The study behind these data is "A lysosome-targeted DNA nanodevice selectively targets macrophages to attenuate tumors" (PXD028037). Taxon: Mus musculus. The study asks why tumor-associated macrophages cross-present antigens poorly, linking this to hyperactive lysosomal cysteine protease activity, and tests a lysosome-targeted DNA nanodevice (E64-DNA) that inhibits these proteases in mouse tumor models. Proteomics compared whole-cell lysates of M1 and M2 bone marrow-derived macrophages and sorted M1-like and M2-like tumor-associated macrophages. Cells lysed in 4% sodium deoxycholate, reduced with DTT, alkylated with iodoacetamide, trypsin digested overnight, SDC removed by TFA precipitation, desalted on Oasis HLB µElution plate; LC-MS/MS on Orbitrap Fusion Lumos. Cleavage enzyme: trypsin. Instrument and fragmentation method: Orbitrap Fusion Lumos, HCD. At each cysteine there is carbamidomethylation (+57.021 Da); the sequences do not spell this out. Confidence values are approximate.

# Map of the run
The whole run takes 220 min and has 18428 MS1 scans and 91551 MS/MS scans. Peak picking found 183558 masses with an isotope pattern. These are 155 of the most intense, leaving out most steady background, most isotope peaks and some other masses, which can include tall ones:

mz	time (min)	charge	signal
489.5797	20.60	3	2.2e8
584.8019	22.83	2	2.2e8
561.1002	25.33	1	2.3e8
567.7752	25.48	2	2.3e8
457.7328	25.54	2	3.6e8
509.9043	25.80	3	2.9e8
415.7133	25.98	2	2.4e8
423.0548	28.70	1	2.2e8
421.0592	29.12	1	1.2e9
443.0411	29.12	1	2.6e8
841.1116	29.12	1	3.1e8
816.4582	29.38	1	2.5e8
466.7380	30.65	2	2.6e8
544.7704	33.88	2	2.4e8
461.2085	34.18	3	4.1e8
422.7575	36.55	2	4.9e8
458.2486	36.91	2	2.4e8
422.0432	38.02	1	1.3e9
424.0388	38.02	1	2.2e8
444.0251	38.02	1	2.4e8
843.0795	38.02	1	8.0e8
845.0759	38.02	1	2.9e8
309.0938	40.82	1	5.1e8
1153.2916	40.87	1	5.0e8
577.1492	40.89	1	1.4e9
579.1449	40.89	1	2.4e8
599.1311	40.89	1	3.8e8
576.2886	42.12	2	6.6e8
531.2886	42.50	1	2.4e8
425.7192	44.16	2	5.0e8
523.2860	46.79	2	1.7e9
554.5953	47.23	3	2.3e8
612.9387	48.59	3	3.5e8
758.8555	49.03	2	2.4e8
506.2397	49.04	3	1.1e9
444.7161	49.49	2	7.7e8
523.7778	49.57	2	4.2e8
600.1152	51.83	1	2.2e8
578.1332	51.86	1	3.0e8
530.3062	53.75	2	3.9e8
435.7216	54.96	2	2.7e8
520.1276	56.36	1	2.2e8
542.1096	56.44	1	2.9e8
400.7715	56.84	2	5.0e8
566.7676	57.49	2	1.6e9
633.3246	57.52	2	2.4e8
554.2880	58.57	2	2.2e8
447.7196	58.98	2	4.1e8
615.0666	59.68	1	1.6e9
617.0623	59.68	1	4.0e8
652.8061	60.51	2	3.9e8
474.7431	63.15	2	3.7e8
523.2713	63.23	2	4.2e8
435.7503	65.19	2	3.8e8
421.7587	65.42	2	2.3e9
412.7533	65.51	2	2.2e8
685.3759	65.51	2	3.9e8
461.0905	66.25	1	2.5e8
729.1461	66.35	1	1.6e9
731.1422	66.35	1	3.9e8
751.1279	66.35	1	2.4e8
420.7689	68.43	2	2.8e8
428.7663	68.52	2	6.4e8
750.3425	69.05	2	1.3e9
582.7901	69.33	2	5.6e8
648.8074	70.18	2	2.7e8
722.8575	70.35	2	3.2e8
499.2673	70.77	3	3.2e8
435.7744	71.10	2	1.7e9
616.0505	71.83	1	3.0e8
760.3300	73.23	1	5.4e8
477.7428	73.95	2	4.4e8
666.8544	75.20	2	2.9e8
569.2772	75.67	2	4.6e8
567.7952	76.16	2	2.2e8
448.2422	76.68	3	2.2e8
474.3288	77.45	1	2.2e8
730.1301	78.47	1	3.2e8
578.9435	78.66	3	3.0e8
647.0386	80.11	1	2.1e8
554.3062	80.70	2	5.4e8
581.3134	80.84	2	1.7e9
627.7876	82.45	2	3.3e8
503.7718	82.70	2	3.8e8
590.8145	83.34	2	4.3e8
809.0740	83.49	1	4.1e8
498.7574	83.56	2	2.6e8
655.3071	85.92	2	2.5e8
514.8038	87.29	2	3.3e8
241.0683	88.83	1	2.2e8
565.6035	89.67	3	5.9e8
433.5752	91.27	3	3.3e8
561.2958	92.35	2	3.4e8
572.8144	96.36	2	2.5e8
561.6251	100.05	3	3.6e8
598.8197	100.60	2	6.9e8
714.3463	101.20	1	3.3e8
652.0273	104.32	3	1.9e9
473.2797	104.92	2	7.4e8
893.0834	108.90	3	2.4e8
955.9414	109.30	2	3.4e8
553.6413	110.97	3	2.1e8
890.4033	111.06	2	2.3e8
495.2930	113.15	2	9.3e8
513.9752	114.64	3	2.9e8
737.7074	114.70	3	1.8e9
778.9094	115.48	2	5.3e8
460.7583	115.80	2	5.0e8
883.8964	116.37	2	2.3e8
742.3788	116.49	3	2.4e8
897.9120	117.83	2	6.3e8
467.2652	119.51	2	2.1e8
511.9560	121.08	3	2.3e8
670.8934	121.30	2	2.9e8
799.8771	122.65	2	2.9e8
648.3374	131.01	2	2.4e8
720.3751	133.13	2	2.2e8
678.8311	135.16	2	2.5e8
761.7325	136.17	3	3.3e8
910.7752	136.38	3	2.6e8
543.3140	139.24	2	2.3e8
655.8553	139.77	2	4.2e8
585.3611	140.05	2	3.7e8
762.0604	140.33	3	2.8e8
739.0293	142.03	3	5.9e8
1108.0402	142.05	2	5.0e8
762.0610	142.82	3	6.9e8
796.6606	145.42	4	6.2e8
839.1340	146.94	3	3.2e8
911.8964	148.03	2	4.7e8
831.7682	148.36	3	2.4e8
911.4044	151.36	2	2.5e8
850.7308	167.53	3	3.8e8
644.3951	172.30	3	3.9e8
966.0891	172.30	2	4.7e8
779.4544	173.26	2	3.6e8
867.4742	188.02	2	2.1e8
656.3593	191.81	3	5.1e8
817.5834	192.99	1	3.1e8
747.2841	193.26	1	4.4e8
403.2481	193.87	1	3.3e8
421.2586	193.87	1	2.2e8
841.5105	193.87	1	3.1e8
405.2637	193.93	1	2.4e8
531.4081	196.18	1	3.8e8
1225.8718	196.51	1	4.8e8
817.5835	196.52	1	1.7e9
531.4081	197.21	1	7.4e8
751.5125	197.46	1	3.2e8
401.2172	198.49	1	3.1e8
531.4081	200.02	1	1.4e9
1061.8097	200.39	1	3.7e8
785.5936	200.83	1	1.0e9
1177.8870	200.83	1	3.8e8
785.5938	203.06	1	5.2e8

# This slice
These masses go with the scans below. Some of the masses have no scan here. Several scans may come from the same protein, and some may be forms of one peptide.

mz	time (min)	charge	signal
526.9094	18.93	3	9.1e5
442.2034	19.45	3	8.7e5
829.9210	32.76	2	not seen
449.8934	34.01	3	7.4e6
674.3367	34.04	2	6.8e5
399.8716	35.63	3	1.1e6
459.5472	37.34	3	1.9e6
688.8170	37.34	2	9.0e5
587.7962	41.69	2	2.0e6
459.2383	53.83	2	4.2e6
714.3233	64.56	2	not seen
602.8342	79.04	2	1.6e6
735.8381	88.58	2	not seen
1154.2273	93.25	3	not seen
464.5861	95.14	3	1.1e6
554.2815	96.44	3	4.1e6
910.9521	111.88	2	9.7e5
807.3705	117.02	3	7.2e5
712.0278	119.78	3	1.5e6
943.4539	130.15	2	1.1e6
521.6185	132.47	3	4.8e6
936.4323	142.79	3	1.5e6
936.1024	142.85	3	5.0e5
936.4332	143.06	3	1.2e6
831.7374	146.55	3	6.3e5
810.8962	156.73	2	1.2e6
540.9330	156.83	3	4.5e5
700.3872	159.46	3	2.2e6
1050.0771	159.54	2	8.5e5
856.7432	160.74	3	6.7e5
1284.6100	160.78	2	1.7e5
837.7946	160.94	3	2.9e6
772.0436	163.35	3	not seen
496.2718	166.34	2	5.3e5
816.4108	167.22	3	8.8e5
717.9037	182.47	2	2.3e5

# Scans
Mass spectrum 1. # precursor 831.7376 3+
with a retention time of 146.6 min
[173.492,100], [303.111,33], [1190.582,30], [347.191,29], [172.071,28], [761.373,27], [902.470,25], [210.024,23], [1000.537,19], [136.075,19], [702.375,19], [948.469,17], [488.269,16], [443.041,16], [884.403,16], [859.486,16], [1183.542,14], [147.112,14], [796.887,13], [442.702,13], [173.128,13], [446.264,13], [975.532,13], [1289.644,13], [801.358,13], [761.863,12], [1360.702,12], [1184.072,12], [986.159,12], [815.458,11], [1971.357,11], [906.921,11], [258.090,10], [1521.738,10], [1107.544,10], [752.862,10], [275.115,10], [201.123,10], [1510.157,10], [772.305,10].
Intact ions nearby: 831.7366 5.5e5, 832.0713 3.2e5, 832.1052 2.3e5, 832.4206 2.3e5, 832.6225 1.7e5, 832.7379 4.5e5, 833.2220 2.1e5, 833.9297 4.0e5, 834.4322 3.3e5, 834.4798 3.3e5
Fragment assignments: 147.11 y1, 347.19 y3, 446.26 y4, 702.38 y6, 815.46 y7, 1190.58 y10, 1289.64 y11, 1360.70 y12, 172.07 b2, 303.11 b3, 275.12 a3
Hits: {"GNMVTESSEVVAVCQSLQQVAEK": 0.90}

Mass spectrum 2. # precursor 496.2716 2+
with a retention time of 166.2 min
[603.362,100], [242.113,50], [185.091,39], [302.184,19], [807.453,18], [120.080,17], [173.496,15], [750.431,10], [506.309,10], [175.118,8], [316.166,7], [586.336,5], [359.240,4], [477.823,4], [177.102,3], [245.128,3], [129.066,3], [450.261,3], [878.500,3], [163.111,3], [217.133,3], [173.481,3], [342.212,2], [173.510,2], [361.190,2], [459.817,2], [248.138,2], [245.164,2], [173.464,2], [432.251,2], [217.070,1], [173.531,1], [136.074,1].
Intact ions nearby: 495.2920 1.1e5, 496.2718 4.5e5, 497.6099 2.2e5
Fragment assignments: 175.12 y1, 359.24 y3, 506.31 y4, 603.36 y5, 302.18 y5(2+), 750.43 y6, 807.45 y7, 878.50 y8, 185.09 b2, 242.11 b3, 342.21 y3-17, 586.34 y5-17, 129.07 internal AG, 217.13 internal FP-28, 245.13 internal FP, 316.17 internal PFA, 120.08 immonium F
Hits: {"(ac)-AAGFPFALR": 0.99}

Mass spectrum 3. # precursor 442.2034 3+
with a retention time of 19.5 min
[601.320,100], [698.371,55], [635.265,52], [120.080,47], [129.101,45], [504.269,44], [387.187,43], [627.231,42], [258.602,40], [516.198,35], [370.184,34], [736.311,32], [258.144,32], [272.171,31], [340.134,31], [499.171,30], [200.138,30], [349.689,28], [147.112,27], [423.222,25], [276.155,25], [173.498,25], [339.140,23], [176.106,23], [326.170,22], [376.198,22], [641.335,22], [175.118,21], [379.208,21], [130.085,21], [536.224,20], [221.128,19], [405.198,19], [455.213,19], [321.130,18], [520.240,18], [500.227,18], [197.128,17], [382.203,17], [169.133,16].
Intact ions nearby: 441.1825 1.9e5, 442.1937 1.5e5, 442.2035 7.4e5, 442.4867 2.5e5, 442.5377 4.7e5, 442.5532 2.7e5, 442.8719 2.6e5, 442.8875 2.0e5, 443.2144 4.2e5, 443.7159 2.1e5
Fragment assignments: 147.11 y1, 276.16 y2, 405.20 y3, 504.27 y4, 601.32 y5, 698.37 y6, 349.69 y6(2+), 339.14 b3, 499.17 b4, 627.23 b5, 129.10 y1-18, 130.09 y1-17, 258.14 y2-18, 387.19 y3-18, 321.13 b3-18, 169.13 internal PV-28, 197.13 internal PV, 326.17 internal PVE, 423.22 internal PPVE, 455.21 internal PVEE
Hits: {"SNHCQPPVEEK": 0.99}

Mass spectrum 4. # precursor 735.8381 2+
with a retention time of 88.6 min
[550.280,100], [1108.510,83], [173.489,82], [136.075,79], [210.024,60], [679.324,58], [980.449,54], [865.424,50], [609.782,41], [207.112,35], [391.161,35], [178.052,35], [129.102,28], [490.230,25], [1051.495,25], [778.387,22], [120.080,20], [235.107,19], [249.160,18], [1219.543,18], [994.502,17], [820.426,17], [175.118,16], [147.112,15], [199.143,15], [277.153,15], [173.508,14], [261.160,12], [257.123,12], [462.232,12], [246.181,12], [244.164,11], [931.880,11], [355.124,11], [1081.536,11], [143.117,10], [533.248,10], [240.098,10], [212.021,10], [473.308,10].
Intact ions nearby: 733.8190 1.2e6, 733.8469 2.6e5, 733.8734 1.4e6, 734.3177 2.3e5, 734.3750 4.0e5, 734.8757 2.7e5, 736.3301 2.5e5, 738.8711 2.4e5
Fragment assignments: 175.12 y1, 550.28 y4, 679.32 y5, 778.39 y6, 865.42 y7, 980.45 y8, 1051.50 y9, 1108.51 y10, 235.11 b2, 533.25 y4-17, 1219.54 y11-17, 609.78 y11-18(2+), 207.11 a2, 257.12 internal AQG, 120.08 immonium F, 136.08 immonium Y
Hits: {"YAQGADSVEPMFR": 0.99}

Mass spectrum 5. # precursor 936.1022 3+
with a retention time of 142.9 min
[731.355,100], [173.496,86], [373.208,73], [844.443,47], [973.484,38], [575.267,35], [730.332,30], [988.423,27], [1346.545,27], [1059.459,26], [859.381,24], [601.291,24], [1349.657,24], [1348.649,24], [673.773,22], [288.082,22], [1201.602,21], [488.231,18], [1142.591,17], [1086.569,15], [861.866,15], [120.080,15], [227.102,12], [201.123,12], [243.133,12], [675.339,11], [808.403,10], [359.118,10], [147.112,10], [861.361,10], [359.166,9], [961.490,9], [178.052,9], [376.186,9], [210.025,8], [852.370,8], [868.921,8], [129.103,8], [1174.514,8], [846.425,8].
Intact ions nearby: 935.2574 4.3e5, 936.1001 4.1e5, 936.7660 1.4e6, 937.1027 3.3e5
Fragment assignments: 147.11 y1, 373.21 y3, 488.23 y4, 575.27 y5, 731.36 y7, 844.44 y8, 973.48 y9, 1086.57 y10, 1201.60 y11, 1348.65 y12, 359.17 b3, 601.29 b5, 730.33 b6, 859.38 b7, 988.42 b8, 1059.46 b9, 129.10 y1-18, 808.40 y15-18(2+), 227.10 internal PE, 243.13 internal EI, 376.19 internal DIF, 120.08 immonium F, 1349.66 y12 M+1
Hits: {"SRDEIEEEANGDIFDIEIGVSDPEK": 0.99}

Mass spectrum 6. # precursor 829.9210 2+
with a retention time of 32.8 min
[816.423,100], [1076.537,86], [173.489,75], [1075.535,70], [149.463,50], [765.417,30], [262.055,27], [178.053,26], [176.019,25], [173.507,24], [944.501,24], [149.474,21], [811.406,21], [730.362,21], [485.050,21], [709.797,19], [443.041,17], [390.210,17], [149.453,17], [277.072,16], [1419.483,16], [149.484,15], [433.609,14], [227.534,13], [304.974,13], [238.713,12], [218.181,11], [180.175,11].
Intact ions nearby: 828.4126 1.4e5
Fragment assignments: 390.21 y3, 816.42 y7, 944.50 y8
Hits: {"SIEEQQKPLTDSQR": 0.60}

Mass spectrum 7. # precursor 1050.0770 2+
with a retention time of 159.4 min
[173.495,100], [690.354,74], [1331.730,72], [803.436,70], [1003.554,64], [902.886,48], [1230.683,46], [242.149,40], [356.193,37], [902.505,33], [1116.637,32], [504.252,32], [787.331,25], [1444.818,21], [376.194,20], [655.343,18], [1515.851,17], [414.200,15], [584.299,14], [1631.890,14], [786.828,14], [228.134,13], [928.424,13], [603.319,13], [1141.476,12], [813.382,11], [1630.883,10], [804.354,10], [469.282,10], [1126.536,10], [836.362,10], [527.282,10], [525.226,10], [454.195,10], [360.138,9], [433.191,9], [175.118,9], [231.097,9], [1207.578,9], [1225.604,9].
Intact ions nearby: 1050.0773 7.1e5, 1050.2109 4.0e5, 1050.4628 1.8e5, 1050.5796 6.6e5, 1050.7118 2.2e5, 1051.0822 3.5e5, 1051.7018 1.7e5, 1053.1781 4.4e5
Fragment assignments: 175.12 y1, 376.19 y3, 504.25 y4, 603.32 y5, 690.35 y6, 803.44 y7, 902.51 y8, 1003.55 y9, 1116.64 y10, 1230.68 y11, 1331.73 y12, 1444.82 y13, 1515.85 y14, 1630.88 y15, 242.15 b2, 356.19 b3, 469.28 b4, 584.30 b5, 655.34 b6, 228.13 internal NL, 414.20 internal NLDA, 1631.89 y15 M+1
Hits: {"LQNLDALTNLTVLSVQSNR": 0.99}

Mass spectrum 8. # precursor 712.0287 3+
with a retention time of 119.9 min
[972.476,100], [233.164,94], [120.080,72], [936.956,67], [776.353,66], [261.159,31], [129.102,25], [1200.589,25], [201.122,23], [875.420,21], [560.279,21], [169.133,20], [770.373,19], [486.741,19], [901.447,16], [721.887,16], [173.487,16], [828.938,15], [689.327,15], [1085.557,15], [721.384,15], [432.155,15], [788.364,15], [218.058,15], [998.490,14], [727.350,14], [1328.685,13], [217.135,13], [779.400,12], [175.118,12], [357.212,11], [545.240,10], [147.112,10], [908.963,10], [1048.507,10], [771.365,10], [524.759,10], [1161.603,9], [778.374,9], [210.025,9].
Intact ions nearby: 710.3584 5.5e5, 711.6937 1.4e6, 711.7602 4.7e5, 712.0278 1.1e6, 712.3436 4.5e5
Fragment assignments: nothing assigned
Hits: none found

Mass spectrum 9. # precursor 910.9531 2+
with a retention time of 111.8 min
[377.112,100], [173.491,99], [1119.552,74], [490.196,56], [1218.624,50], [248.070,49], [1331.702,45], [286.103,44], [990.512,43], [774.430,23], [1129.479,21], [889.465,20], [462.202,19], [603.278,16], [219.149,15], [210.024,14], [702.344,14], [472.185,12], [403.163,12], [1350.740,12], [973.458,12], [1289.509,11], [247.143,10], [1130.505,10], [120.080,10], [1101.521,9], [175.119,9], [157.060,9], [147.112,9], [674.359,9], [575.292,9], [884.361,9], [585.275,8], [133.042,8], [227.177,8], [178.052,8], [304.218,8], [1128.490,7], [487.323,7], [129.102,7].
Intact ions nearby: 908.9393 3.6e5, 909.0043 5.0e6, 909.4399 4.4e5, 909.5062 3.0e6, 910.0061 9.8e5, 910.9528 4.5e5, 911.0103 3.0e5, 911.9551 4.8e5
Fragment assignments: 147.11 y1, 487.32 y4, 774.43 y7, 889.47 y8, 990.51 y9, 1119.55 y10, 1218.62 y11, 1331.70 y12, 248.07 b2, 377.11 b3, 490.20 b4, 603.28 b5, 702.34 b6, 129.10 y1-18, 472.19 b4-18, 585.28 b5-18, 462.20 a4, 227.18 internal IL, 403.16 internal CEI, 133.04 immonium C(cam)
Hits: {"SCEILVETDASEQLVK": 0.99}

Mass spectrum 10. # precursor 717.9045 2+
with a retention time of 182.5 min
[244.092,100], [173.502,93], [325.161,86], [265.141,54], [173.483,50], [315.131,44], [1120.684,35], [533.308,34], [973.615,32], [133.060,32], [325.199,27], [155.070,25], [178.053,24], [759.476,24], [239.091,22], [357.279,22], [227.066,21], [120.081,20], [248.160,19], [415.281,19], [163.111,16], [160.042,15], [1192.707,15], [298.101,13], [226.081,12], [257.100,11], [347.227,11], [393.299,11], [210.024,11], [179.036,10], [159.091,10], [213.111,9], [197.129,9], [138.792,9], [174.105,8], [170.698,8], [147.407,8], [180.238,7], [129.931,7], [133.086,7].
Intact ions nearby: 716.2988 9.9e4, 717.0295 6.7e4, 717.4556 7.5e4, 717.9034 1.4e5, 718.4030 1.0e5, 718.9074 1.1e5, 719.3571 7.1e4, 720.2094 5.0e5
Fragment assignments: 248.16 y2, 347.23 y3, 533.31 y4, 759.48 y6, 973.62 y8, 1120.68 y9, 244.09 b2, 315.13 b3, 226.08 b2-18, 227.07 b2-17, 298.10 b3-17, 120.08 immonium F, 159.09 immonium W
Hits: {"DQAFTLLLWVTK": 0.99}

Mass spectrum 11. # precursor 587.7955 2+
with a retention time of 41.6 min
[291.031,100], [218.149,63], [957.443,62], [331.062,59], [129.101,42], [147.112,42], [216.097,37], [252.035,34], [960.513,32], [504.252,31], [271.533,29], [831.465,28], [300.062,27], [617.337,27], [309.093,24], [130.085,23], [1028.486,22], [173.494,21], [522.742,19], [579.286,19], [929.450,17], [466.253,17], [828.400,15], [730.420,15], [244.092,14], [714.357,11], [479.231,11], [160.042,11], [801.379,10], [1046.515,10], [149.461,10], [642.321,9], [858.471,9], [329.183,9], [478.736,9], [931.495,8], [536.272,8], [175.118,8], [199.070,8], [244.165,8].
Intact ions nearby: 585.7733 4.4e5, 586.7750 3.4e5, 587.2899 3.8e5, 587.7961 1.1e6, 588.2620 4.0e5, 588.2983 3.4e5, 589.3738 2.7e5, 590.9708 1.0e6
Fragment assignments: 147.11 y1, 218.15 y2, 931.50 y7, 466.25 y7(2+), 244.09 b2, 642.32 b5, 828.40 b6, 957.44 b7, 479.23 b7(2+), 1028.49 b8, 129.10 y1-18, 130.09 y1-17, 801.38 y6-17, 216.10 a2, 329.18 a3, 929.45 a7, 579.29 precursor-17(2+)
Hits: {"NEIREWEAK": 0.99}

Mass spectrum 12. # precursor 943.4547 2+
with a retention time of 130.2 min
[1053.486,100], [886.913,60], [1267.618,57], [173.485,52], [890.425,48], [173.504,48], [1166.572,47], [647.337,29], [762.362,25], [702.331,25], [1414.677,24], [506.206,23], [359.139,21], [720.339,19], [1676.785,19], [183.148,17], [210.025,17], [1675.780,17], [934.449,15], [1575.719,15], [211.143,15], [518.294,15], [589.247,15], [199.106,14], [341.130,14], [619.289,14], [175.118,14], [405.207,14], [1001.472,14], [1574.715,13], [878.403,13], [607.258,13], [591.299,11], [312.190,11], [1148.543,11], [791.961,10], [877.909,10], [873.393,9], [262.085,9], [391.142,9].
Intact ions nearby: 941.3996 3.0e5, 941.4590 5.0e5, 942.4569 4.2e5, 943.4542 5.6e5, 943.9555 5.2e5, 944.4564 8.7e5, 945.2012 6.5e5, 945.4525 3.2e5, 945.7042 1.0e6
Fragment assignments: 175.12 y1, 405.21 y3, 518.29 y4, 647.34 y5, 762.36 y6, 890.43 y7, 1053.49 y8, 1166.57 y9, 1267.62 y10, 1414.68 y11, 1574.72 y12, 1675.78 y13, 886.91 y14(2+), 211.14 b2, 312.19 b3, 619.29 b5, 720.34 b6, 873.39 y7-17, 877.91 y14-18(2+), 878.40 y14-17(2+), 702.33 b6-18, 183.15 a2, 591.30 a5, 934.45 precursor-18(2+), 199.11 internal PT, 262.09 internal TC, 341.13 internal PTC-18, 359.14 internal PTC, 506.21 internal PTCF, 607.26 internal PTCFT, 1575.72 y12 M+1, 1676.79 y13 M+1
Hits: {"IPTCFTLYQDEITER": 0.99}

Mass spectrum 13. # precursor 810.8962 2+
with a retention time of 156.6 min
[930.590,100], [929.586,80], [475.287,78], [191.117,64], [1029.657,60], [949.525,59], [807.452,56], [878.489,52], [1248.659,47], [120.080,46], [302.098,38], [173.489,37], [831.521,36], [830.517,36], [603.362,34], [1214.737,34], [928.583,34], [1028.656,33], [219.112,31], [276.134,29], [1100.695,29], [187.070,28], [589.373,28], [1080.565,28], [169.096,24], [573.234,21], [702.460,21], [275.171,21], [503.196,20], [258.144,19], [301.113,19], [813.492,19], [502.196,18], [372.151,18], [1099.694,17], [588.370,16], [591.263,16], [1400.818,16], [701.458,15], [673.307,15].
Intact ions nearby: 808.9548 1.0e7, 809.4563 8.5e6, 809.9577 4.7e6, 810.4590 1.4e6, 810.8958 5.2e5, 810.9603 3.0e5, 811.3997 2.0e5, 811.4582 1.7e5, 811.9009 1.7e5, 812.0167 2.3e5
Compared with scan 2, this peptide measures about 629.25 Da heavier. The peaks in common include scan 2's y5, y7 and y8.
Fragment assignments: 603.36 y5, 807.45 y7, 878.49 y8, 949.53 y9, 1080.57 y10, 1248.66 y12, 187.07 b2, 302.10 b3, 276.13 internal AGF, 120.08 immonium F
Hits: {"ADDAPAMAAGFPFALR": 0.99}

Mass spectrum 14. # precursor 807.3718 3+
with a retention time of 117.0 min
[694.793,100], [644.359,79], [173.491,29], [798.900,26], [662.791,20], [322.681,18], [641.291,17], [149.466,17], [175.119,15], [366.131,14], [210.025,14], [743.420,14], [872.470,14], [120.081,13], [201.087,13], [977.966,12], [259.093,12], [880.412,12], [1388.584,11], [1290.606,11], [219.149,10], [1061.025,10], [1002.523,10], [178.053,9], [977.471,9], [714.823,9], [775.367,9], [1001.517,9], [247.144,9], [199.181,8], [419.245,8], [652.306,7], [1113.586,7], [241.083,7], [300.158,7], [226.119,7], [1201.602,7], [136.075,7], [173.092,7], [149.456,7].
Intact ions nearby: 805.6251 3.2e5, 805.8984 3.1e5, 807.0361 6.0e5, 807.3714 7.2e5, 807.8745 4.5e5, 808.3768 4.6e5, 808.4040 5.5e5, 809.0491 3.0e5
Fragment assignments: 175.12 y1, 419.25 y3, 644.36 y5, 322.68 y5(2+), 743.42 y6, 872.47 y7, 1001.52 y8, 201.09 b2, 300.16 b3, 714.82 y12-17(2+), 173.09 a2, 1002.52 y8 M+1
Hits: {"AEVSGDSSGALEGEEEEVPQLMR picked at isotope +1": 0.90}

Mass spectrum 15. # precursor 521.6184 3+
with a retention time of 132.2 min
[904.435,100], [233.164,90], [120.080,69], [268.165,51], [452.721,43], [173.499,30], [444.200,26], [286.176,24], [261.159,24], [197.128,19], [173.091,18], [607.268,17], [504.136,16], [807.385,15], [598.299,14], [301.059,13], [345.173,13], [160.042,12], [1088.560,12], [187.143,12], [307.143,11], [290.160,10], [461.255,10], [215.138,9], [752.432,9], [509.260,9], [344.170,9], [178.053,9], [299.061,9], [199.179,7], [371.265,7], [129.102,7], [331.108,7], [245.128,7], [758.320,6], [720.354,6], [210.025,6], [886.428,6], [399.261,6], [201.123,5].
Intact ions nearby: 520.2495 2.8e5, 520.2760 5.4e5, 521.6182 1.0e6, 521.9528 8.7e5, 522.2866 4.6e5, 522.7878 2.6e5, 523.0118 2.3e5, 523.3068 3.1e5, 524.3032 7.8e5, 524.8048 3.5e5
Fragment assignments: 307.14 y2, 444.20 y3, 607.27 y4, 720.35 y5, 807.39 y6, 904.44 y7, 452.72 y7(2+), 509.26 y8(2+), 1088.56 y9, 261.16 b2, 129.10 y1-18, 886.43 y7-18, 233.16 a2, 173.09 internal TA, 187.14 internal IT-28, 197.13 internal IT-18, 201.12 internal SI, 215.14 internal IT, 268.17 internal ITA-18, 286.18 internal ITA, 399.26 internal IITA, 598.30 internal PSIYH, 120.08 immonium F
Hits: {"FIITALPSIYHCK": 0.99}

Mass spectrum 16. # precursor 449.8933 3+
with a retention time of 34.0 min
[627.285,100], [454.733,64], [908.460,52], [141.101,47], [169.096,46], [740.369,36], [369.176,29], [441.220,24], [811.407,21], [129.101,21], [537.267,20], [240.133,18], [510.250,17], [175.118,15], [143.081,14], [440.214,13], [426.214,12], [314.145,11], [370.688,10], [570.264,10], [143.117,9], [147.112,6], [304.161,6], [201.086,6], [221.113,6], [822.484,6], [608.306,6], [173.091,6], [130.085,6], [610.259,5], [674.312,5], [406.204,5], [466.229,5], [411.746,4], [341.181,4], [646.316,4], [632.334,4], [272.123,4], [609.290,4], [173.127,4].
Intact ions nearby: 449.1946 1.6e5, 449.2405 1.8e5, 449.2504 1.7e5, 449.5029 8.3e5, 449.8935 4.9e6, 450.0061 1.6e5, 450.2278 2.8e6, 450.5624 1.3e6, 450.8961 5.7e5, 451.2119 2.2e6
Fragment assignments: 175.12 y1, 304.16 y2, 441.22 y3, 221.11 y3(2+), 570.26 y4, 627.29 y5, 314.15 y5(2+), 740.37 y6, 370.69 y6(2+), 811.41 y7, 406.20 y7(2+), 908.46 y8, 454.73 y8(2+), 426.21 y12(3+), 169.10 b2, 240.13 b3, 440.21 b5, 537.27 b6, 608.31 b7, 610.26 y5-17, 510.25 y9-18(2+), 141.10 a2, 143.08 internal AA, 173.09 internal AE-28, 201.09 internal AE, 272.12 internal AAE, 369.18 internal PAAE, 466.23 internal PAAEP
Hits: {"APAAEPAIGEHER": 0.99}

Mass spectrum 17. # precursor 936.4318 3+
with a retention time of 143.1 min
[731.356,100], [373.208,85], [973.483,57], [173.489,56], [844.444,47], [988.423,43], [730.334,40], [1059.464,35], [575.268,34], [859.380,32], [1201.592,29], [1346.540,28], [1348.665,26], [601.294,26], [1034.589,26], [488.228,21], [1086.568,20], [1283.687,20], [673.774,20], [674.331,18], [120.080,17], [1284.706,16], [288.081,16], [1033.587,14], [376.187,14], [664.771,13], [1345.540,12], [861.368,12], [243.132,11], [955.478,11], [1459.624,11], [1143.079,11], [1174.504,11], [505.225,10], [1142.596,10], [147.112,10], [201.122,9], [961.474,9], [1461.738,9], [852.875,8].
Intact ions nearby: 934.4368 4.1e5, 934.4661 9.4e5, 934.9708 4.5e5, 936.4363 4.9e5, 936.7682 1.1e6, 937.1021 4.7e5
Against scan 5, the neutral mass is about 0.99 Da heavier. The peaks in common include scan 5's y4, y5, y7, y8, y9, y10, y11 and y12.
Fragment assignments: 147.11 y1, 373.21 y3, 488.23 y4, 575.27 y5, 674.33 y6, 731.36 y7, 844.44 y8, 973.48 y9, 1086.57 y10, 1201.59 y11, 1348.67 y12, 1461.74 y13, 601.29 b5, 730.33 b6, 859.38 b7, 988.42 b8, 1059.46 b9, 1174.50 b10, 1346.54 b12, 673.77 b12(2+), 1459.62 b13, 861.37 b15(2+), 955.48 y9-18, 664.77 b12-18(2+), 243.13 internal EI, 288.08 internal N(deam)GD, 376.19 internal DIF, 120.08 immonium F
Hits: {"SRDEIEEEAN(deam)GDIFDIEIGVSDPEK": 0.98}

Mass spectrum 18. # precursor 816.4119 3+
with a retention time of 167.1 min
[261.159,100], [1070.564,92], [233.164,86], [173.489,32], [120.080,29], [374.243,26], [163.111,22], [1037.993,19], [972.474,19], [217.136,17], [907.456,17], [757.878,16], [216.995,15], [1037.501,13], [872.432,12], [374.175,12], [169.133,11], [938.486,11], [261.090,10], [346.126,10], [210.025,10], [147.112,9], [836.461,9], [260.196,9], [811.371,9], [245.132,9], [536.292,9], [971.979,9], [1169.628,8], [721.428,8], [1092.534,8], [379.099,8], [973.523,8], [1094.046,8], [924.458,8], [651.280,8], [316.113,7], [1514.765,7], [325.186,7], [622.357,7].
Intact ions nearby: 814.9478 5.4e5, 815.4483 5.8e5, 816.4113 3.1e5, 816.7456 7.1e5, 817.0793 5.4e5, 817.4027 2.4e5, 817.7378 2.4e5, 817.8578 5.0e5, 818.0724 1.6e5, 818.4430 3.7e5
Fragment assignments: 147.11 y1, 260.20 y2, 622.36 y5, 721.43 y6, 836.46 y7, 973.52 y8, 1070.56 y9, 1169.63 y10, 1514.77 y13, 757.88 y13(2+), 907.46 y16(2+), 971.98 y17(2+), 1037.50 y18(2+), 1094.05 y19(2+), 261.16 b2, 374.24 b3, 233.16 a2, 217.14 internal LM-28, 245.13 internal LM, 261.09 internal ME, 316.11 internal EAD, 346.13 internal SEE, 374.18 internal LME, 120.08 immonium F, 972.47 y17(2+) M+1, 1037.99 y18(2+) M+1
Hits: {"IFLMEADLSEEVPHDVAQYIK": 0.99}

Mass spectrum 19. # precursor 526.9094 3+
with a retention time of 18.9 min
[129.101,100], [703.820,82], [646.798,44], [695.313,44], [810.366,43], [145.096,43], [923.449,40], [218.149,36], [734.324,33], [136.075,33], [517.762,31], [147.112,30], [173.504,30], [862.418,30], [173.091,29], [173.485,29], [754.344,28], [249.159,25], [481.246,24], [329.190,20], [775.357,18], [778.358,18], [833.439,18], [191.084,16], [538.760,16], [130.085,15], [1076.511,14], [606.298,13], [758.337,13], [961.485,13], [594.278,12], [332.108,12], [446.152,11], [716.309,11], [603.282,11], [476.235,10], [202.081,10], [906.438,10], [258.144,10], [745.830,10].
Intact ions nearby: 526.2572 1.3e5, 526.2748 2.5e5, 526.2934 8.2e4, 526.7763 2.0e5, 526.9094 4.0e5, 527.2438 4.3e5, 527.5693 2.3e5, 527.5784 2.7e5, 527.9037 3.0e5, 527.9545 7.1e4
Fragment assignments: 147.11 y1, 218.15 y2, 476.24 y4, 734.32 y6, 862.42 y7, 961.49 y8, 481.25 y8(2+), 1076.51 y9, 538.76 y9(2+), 603.28 y10(2+), 646.80 y11(2+), 703.82 y12(2+), 754.34 y13(2+), 173.09 b2, 129.10 y1-18, 130.09 y1-17, 716.31 y6-18, 594.28 y10-18(2+), 745.83 y13-17(2+), 145.10 a2, 202.08 internal NS, 258.14 internal KE, 332.11 internal SED, 446.15 internal NSED
Hits: {"ATNSEDVKEEEEAK": 0.99}

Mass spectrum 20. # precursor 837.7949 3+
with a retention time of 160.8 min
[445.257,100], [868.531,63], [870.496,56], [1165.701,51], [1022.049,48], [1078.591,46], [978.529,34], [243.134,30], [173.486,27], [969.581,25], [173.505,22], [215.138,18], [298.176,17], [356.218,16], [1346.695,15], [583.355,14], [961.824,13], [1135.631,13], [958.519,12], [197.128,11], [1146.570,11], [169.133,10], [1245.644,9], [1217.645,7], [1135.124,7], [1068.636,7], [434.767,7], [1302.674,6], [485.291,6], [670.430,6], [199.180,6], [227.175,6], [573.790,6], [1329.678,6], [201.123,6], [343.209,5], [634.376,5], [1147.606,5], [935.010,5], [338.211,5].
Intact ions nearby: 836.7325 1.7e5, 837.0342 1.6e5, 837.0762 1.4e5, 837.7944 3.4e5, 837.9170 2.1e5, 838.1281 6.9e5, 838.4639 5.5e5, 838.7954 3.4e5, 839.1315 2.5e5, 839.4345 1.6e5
Fragment assignments: 343.21 y3, 670.43 y6, 868.53 y8, 434.77 y8(2+), 969.58 y9, 485.29 y9(2+), 1068.64 y10, 1165.70 y11, 583.36 y11(2+), 935.01 y18(2+), 978.53 y19(2+), 1022.05 y20(2+), 1078.59 y21(2+), 1135.12 y22(2+), 243.13 b2, 356.22 b3, 1146.57 b11, 1245.64 b12, 1346.70 b13, 338.21 b3-18, 215.14 a2, 1217.65 a12, 169.13 internal PV-28, 197.13 internal PV, 199.18 internal LI-28, 201.12 internal LS, 227.18 internal LI, 298.18 internal VTP, 1135.63 y22(2+) M+1
Hits: {"ELILSSEPSPAVTPVTPTTLIAPR with a sodium ion in place of a proton (+21.982 Da) (unlocalised)": 0.90}

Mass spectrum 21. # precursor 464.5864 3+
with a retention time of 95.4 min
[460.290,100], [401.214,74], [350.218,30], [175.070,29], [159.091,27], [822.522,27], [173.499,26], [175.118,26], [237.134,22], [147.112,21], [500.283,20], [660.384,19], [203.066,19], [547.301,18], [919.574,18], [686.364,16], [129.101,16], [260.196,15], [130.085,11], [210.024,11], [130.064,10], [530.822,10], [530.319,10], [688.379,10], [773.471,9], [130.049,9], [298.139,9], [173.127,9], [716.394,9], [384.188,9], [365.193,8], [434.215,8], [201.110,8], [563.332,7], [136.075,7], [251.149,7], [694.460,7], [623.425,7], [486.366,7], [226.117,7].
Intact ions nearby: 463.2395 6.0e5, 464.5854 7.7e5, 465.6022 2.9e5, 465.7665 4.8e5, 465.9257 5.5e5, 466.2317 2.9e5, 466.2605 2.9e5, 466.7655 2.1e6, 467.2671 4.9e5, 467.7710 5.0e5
Fragment assignments: 175.12 y1, 401.21 y3, 201.11 y3(2+), 500.28 y4, 686.36 y5, 237.13 b2, 350.22 b3, 384.19 y3-17, 688.38 b7-18, 159.09 immonium W
Hits: {"VHLPSATWVPER": 0.99}

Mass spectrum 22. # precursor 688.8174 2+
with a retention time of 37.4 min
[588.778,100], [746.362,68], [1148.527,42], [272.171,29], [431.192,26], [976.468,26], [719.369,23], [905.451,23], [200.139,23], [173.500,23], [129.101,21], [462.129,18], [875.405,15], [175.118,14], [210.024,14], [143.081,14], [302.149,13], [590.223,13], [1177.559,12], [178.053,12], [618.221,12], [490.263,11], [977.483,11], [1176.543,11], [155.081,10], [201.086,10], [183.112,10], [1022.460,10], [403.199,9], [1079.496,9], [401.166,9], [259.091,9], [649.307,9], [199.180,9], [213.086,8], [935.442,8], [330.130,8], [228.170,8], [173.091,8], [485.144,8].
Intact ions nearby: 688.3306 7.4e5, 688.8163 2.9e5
Fragment assignments: 175.12 y1, 649.31 y5, 746.36 y6, 875.41 y7, 1022.46 y8, 1079.50 y9, 1176.54 y10, 588.78 y10(2+), 201.09 b2, 173.09 a2, 302.15 internal PGF, 431.19 internal EPGF
Hits: {"AEPGFEPADCKR": 0.99}

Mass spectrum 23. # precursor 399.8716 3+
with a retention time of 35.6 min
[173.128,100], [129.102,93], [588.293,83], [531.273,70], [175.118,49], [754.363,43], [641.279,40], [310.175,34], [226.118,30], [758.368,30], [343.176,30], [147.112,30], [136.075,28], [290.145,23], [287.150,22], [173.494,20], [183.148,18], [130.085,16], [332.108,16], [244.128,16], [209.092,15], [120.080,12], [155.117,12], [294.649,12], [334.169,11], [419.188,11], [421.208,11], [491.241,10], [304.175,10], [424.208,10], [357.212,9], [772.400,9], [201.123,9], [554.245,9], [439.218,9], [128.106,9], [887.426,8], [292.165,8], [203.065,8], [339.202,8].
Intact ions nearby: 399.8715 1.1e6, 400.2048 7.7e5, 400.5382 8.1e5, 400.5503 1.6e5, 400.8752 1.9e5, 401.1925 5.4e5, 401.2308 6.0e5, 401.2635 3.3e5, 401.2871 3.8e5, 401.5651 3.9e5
Fragment assignments: 147.11 y1, 310.18 y2, 439.22 y3, 554.25 y4, 641.28 y5, 754.36 y6, 201.12 b2, 129.10 y1-18, 130.09 y1-17, 292.17 y2-18, 421.21 y3-18, 173.13 a2, 332.11 internal SDE, 357.21 internal DKL, 136.08 immonium Y
Hits: {"TVDKLSDEYK": 0.99}

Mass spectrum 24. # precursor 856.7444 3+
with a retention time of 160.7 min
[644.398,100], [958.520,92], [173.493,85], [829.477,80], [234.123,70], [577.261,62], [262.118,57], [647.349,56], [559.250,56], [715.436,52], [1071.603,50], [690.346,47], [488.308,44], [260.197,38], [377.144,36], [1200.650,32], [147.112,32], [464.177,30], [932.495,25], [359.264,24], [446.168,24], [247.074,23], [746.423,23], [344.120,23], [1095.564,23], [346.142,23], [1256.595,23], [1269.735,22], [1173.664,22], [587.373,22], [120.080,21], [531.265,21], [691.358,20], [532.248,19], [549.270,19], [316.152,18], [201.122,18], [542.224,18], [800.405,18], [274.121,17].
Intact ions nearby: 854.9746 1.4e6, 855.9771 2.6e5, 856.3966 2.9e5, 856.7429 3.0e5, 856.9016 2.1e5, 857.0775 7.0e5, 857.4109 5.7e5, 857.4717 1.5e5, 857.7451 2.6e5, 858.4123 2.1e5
Fragment assignments: 147.11 y1, 260.20 y2, 359.26 y3, 488.31 y4, 587.37 y5, 644.40 y6, 715.44 y7, 829.48 y8, 958.52 y9, 1071.60 y10, 1200.65 y11, 262.12 b2, 377.14 b3, 464.18 b4, 577.26 b5, 690.35 b6, 446.17 b4-18, 559.25 b5-18, 234.12 a2, 549.27 a5, 201.12 internal SL, 316.15 internal DSL, 120.08 immonium F
Hits: {"NFDSLISSNCTEELENAGVEVLK": 0.99}

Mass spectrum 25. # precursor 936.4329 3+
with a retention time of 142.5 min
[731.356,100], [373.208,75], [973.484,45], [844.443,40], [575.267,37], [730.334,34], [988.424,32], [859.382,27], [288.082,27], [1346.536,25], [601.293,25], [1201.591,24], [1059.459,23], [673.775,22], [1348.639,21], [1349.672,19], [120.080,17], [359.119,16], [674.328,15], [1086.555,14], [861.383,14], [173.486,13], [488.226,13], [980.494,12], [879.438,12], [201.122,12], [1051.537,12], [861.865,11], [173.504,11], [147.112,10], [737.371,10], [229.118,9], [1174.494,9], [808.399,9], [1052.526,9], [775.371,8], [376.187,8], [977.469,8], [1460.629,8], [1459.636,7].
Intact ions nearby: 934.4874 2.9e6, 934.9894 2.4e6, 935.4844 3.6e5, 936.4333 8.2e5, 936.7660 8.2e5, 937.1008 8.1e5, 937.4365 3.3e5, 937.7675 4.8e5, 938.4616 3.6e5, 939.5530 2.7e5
Same precursor as scan 17. Shared peaks include that scan's y5, y6, y7, y8, y9, y10, y11 and y12.
Fragment assignments: 147.11 y1, 373.21 y3, 488.23 y4, 575.27 y5, 674.33 y6, 731.36 y7, 844.44 y8, 973.48 y9, 1086.56 y10, 1201.59 y11, 1348.64 y12, 601.29 b5, 730.33 b6, 859.38 b7, 988.42 b8, 1059.46 b9, 1174.49 b10, 1346.54 b12, 673.78 b12(2+), 1459.64 b13, 808.40 y15-18(2+), 201.12 internal DI-28, 229.12 internal DI, 288.08 internal N(deam)GD, 359.12 internal AN(deam)GD, 376.19 internal DIF, 120.08 immonium F, 1460.63 b13 M+1
Hits: {"SRDEIEEEAN(deam)GDIFDIEIGVSDPEK": 0.98}

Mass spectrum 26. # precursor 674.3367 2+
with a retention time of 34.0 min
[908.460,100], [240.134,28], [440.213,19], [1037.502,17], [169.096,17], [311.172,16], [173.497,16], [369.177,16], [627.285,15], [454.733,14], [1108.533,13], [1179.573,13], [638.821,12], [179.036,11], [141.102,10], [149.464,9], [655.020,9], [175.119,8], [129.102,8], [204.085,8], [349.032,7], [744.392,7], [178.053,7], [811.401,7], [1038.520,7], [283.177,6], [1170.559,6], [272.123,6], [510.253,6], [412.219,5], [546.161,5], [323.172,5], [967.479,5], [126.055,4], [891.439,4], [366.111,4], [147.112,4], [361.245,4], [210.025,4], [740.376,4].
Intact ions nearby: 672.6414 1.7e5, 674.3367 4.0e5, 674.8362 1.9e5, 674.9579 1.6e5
The same neutral mass as scan 16, in a different charge state and at about the same time. The peaks in common include scan 16's b3, b5, y1, y5, y6, y7, y8 and y8(2+).
Fragment assignments: 175.12 y1, 627.29 y5, 740.38 y6, 811.40 y7, 908.46 y8, 454.73 y8(2+), 1037.50 y9, 1108.53 y10, 1179.57 y11, 638.82 y12(2+), 169.10 b2, 240.13 b3, 311.17 b4, 440.21 b5, 891.44 y8-17, 510.25 y9-18(2+), 141.10 a2, 283.18 a4, 412.22 a5, 272.12 internal AAE, 369.18 internal PAAE
Hits: {"APAAEPAIGEHER": 0.99}

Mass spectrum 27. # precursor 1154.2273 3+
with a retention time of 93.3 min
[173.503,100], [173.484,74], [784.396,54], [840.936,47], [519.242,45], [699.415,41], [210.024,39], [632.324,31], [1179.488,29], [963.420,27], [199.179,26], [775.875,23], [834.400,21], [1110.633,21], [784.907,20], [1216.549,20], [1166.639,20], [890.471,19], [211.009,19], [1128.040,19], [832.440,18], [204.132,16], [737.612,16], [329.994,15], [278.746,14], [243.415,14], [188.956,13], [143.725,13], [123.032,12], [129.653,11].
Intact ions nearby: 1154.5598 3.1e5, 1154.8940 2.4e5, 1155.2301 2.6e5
Fragment assignments: 204.13 y2, 519.24 y5, 632.32 y6, 963.42 y9, 699.42 b7, 784.40 b16(2+), 840.94 b17(2+), 890.47 b18(2+), 775.88 b16-17(2+), 199.18 a2
Hits: {"LIAASSRPNQAGSEGQLVLSSSQSEESDLGEEGK": 0.90}

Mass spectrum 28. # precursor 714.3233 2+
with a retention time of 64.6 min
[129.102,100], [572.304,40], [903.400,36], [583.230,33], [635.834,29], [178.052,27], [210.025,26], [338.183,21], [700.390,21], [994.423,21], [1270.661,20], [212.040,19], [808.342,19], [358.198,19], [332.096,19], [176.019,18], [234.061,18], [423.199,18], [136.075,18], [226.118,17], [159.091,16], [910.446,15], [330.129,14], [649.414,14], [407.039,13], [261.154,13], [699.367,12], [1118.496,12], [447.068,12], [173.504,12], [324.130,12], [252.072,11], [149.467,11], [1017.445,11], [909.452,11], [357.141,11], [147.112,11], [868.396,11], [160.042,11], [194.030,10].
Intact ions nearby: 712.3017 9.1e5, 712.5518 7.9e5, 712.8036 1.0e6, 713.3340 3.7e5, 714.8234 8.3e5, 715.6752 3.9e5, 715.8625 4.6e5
Fragment assignments: nothing assigned
Hits: not identified

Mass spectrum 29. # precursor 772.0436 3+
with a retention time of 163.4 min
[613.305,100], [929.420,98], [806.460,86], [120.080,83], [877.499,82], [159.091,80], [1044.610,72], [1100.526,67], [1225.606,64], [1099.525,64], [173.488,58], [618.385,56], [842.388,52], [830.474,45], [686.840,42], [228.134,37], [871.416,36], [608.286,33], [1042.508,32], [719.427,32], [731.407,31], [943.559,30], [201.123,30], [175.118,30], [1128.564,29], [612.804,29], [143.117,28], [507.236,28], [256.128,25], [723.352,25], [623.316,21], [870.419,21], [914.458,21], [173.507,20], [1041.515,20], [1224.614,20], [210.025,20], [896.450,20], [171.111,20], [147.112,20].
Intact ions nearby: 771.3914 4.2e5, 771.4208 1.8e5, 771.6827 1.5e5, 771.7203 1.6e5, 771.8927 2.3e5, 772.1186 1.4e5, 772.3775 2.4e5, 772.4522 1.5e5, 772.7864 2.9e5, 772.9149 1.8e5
Fragment assignments: 175.12 y1, 507.24 y4, 608.29 y5, 842.39 y7, 929.42 y8, 1042.51 y9, 1099.53 y10, 914.46 y17(2+), 228.13 b2, 870.42 y16-17(2+), 159.09 immonium W, 1100.53 y10 M+1
Hits: {"VQDSGAVSALTWGLSAYTCATR": 0.90}

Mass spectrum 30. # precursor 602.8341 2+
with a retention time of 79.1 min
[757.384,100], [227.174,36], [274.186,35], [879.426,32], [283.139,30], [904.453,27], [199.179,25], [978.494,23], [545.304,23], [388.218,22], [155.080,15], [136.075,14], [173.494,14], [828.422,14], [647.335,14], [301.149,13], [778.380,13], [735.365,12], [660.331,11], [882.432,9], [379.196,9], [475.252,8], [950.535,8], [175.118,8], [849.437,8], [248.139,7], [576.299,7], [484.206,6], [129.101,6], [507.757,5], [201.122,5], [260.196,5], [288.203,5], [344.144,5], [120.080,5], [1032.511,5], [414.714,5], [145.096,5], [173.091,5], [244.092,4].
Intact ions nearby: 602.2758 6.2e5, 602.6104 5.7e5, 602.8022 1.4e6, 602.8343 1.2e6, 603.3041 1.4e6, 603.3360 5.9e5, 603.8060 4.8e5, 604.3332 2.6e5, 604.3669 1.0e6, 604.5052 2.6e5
Fragment assignments: 388.22 y4, 475.25 y5, 576.30 y6, 647.34 y7, 778.38 y8, 879.43 y9, 978.49 y10, 227.17 b2, 129.10 y1-18, 199.18 a2
Hits: {"ILVTMATSPGSK": 0.99}
Probably co-isolated: ATQFPDGVDVR, 2+, precursor 602.80. Ions: 173.09 b2, 175.12 y1, 274.19 y2, 301.15 b3, 545.30 y5, 660.33 y6, 757.38 y7, 904.45 y8, 1032.51 y9

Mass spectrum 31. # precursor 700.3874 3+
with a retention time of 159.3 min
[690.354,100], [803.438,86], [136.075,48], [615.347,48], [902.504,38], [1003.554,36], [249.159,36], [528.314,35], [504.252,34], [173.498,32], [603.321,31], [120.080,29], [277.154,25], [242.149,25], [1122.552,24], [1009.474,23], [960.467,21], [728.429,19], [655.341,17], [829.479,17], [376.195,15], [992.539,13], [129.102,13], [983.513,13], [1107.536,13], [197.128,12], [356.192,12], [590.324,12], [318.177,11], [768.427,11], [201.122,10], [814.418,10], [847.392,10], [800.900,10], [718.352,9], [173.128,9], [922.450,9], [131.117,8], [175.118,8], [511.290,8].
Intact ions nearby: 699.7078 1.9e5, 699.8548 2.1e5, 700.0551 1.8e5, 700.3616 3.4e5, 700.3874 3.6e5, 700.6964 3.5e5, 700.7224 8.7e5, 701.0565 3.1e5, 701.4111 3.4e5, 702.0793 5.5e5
Same neutral mass as scan 7, in a different charge state and at about the same time. The peaks in common include that scan's y1, y3, y4, y5, y6, y7, y8 and y9.
Fragment assignments: 175.12 y1, 376.20 y3, 504.25 y4, 603.32 y5, 690.35 y6, 803.44 y7, 902.50 y8, 1003.55 y9, 242.15 b2, 356.19 b3, 655.34 b6, 768.43 b7, 983.51 b9, 173.13 internal TV-28, 201.12 internal TV
Hits: {"LQNLDALTNLTVLSVQSNR": 0.99}

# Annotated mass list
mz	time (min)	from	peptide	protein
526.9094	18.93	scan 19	ATNSEDVKEEEEAK	Plcb3
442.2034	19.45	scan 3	SNHCQPPVEEK	Slamf1
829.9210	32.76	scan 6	SIEEQQKPLTDSQR (uncertain)	Ago2, if the peptide is right
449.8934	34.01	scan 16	APAAEPAIGEHER	Cebpb
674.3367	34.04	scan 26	APAAEPAIGEHER	Cebpb
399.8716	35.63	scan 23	TVDKLSDEYK	Cebpb
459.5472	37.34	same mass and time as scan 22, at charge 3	AEPGFEPADCKR	Cebpb
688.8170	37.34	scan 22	AEPGFEPADCKR	Cebpb
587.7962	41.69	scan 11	NEIREWEAK	Snx2
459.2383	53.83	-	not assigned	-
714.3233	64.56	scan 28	not assigned	-
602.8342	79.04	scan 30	ILVTMATSPGSK	Slamf1
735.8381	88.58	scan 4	YAQGADSVEPMFR	Ago2 (or a close relative)
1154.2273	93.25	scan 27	LIAASSRPNQAGSEGQLVLSSSQSEESDLGEEGK	Appl1
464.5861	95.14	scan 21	VHLPSATWVPER	Rassf4
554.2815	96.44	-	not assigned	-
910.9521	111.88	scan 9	SCEILVETDASEQLVK	Cd300ld3
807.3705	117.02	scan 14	AEVSGDSSGALEGEEEEVPQLMR picked at isotope +1	Rassf4
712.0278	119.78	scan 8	not assigned	-
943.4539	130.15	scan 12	IPTCFTLYQDEITER	Atg5
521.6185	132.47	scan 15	FIITALPSIYHCK	Tmx1
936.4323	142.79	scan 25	SRDEIEEEAN(deam)GDIFDIEIGVSDPEK	Snx2
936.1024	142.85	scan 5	SRDEIEEEANGDIFDIEIGVSDPEK	Snx2
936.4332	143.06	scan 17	SRDEIEEEAN(deam)GDIFDIEIGVSDPEK	Snx2
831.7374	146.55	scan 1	GNMVTESSEVVAVCQSLQQVAEK	Mms19
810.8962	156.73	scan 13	ADDAPAMAAGFPFALR	Cebpb
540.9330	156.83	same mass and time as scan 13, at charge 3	ADDAPAMAAGFPFALR	Cebpb
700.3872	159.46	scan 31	LQNLDALTNLTVLSVQSNR	Ppp1r7
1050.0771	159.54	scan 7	LQNLDALTNLTVLSVQSNR	Ppp1r7
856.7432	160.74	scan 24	NFDSLISSNCTEELENAGVEVLK	Gsr
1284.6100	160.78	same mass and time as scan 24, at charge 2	NFDSLISSNCTEELENAGVEVLK	Gsr
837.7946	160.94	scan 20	ELILSSEPSPAVTPVTPTTLIAPR with a sodium ion in place of a proton (+21.982 Da); the site is not settled	Snx2
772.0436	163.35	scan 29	VQDSGAVSALTWGLSAYTCATR	Slc66a3
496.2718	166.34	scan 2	(ac)-AAGFPFALR	Cebpb
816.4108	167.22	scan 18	IFLMEADLSEEVPHDVAQYIK	Rassf4
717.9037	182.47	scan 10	DQAFTLLLWVTK	Mms19

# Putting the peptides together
- Scans 1 and 10: 2 peptides of MMS19 nucleotide excision repair protein homolog (Mms19, Q9D071). These scans cover residues 587-609 and 797-808 of its 1031 residues.
- Scans 2, 13, 16, 22, 23 and 26: 5 peptides of CCAAT/enhancer-binding protein beta (Cebpb, P28033). These scans cover residues 47-59, 134-161 and 217-226 of its 296 residues.
- Scans 3 and 30: 2 peptides of Signaling lymphocytic activation molecule (Slamf1, Q9QUM4). These scans cover residues 63-74 and 273-283 of its 343 residues.
- Scans 5, 11, 17, 20 and 25: 3 peptides of Sorting nexin-2 (Snx2, Q9CWK8). These scans cover residues 89-112, 127-151 and 448-456 of its 519 residues.
- Scans 14, 18 and 21: 3 peptides of Ras association domain-containing protein 4 (Rassf4, Q8CB96). These scans cover residues 78-89, 117-139 and 256-276 of its 322 residues.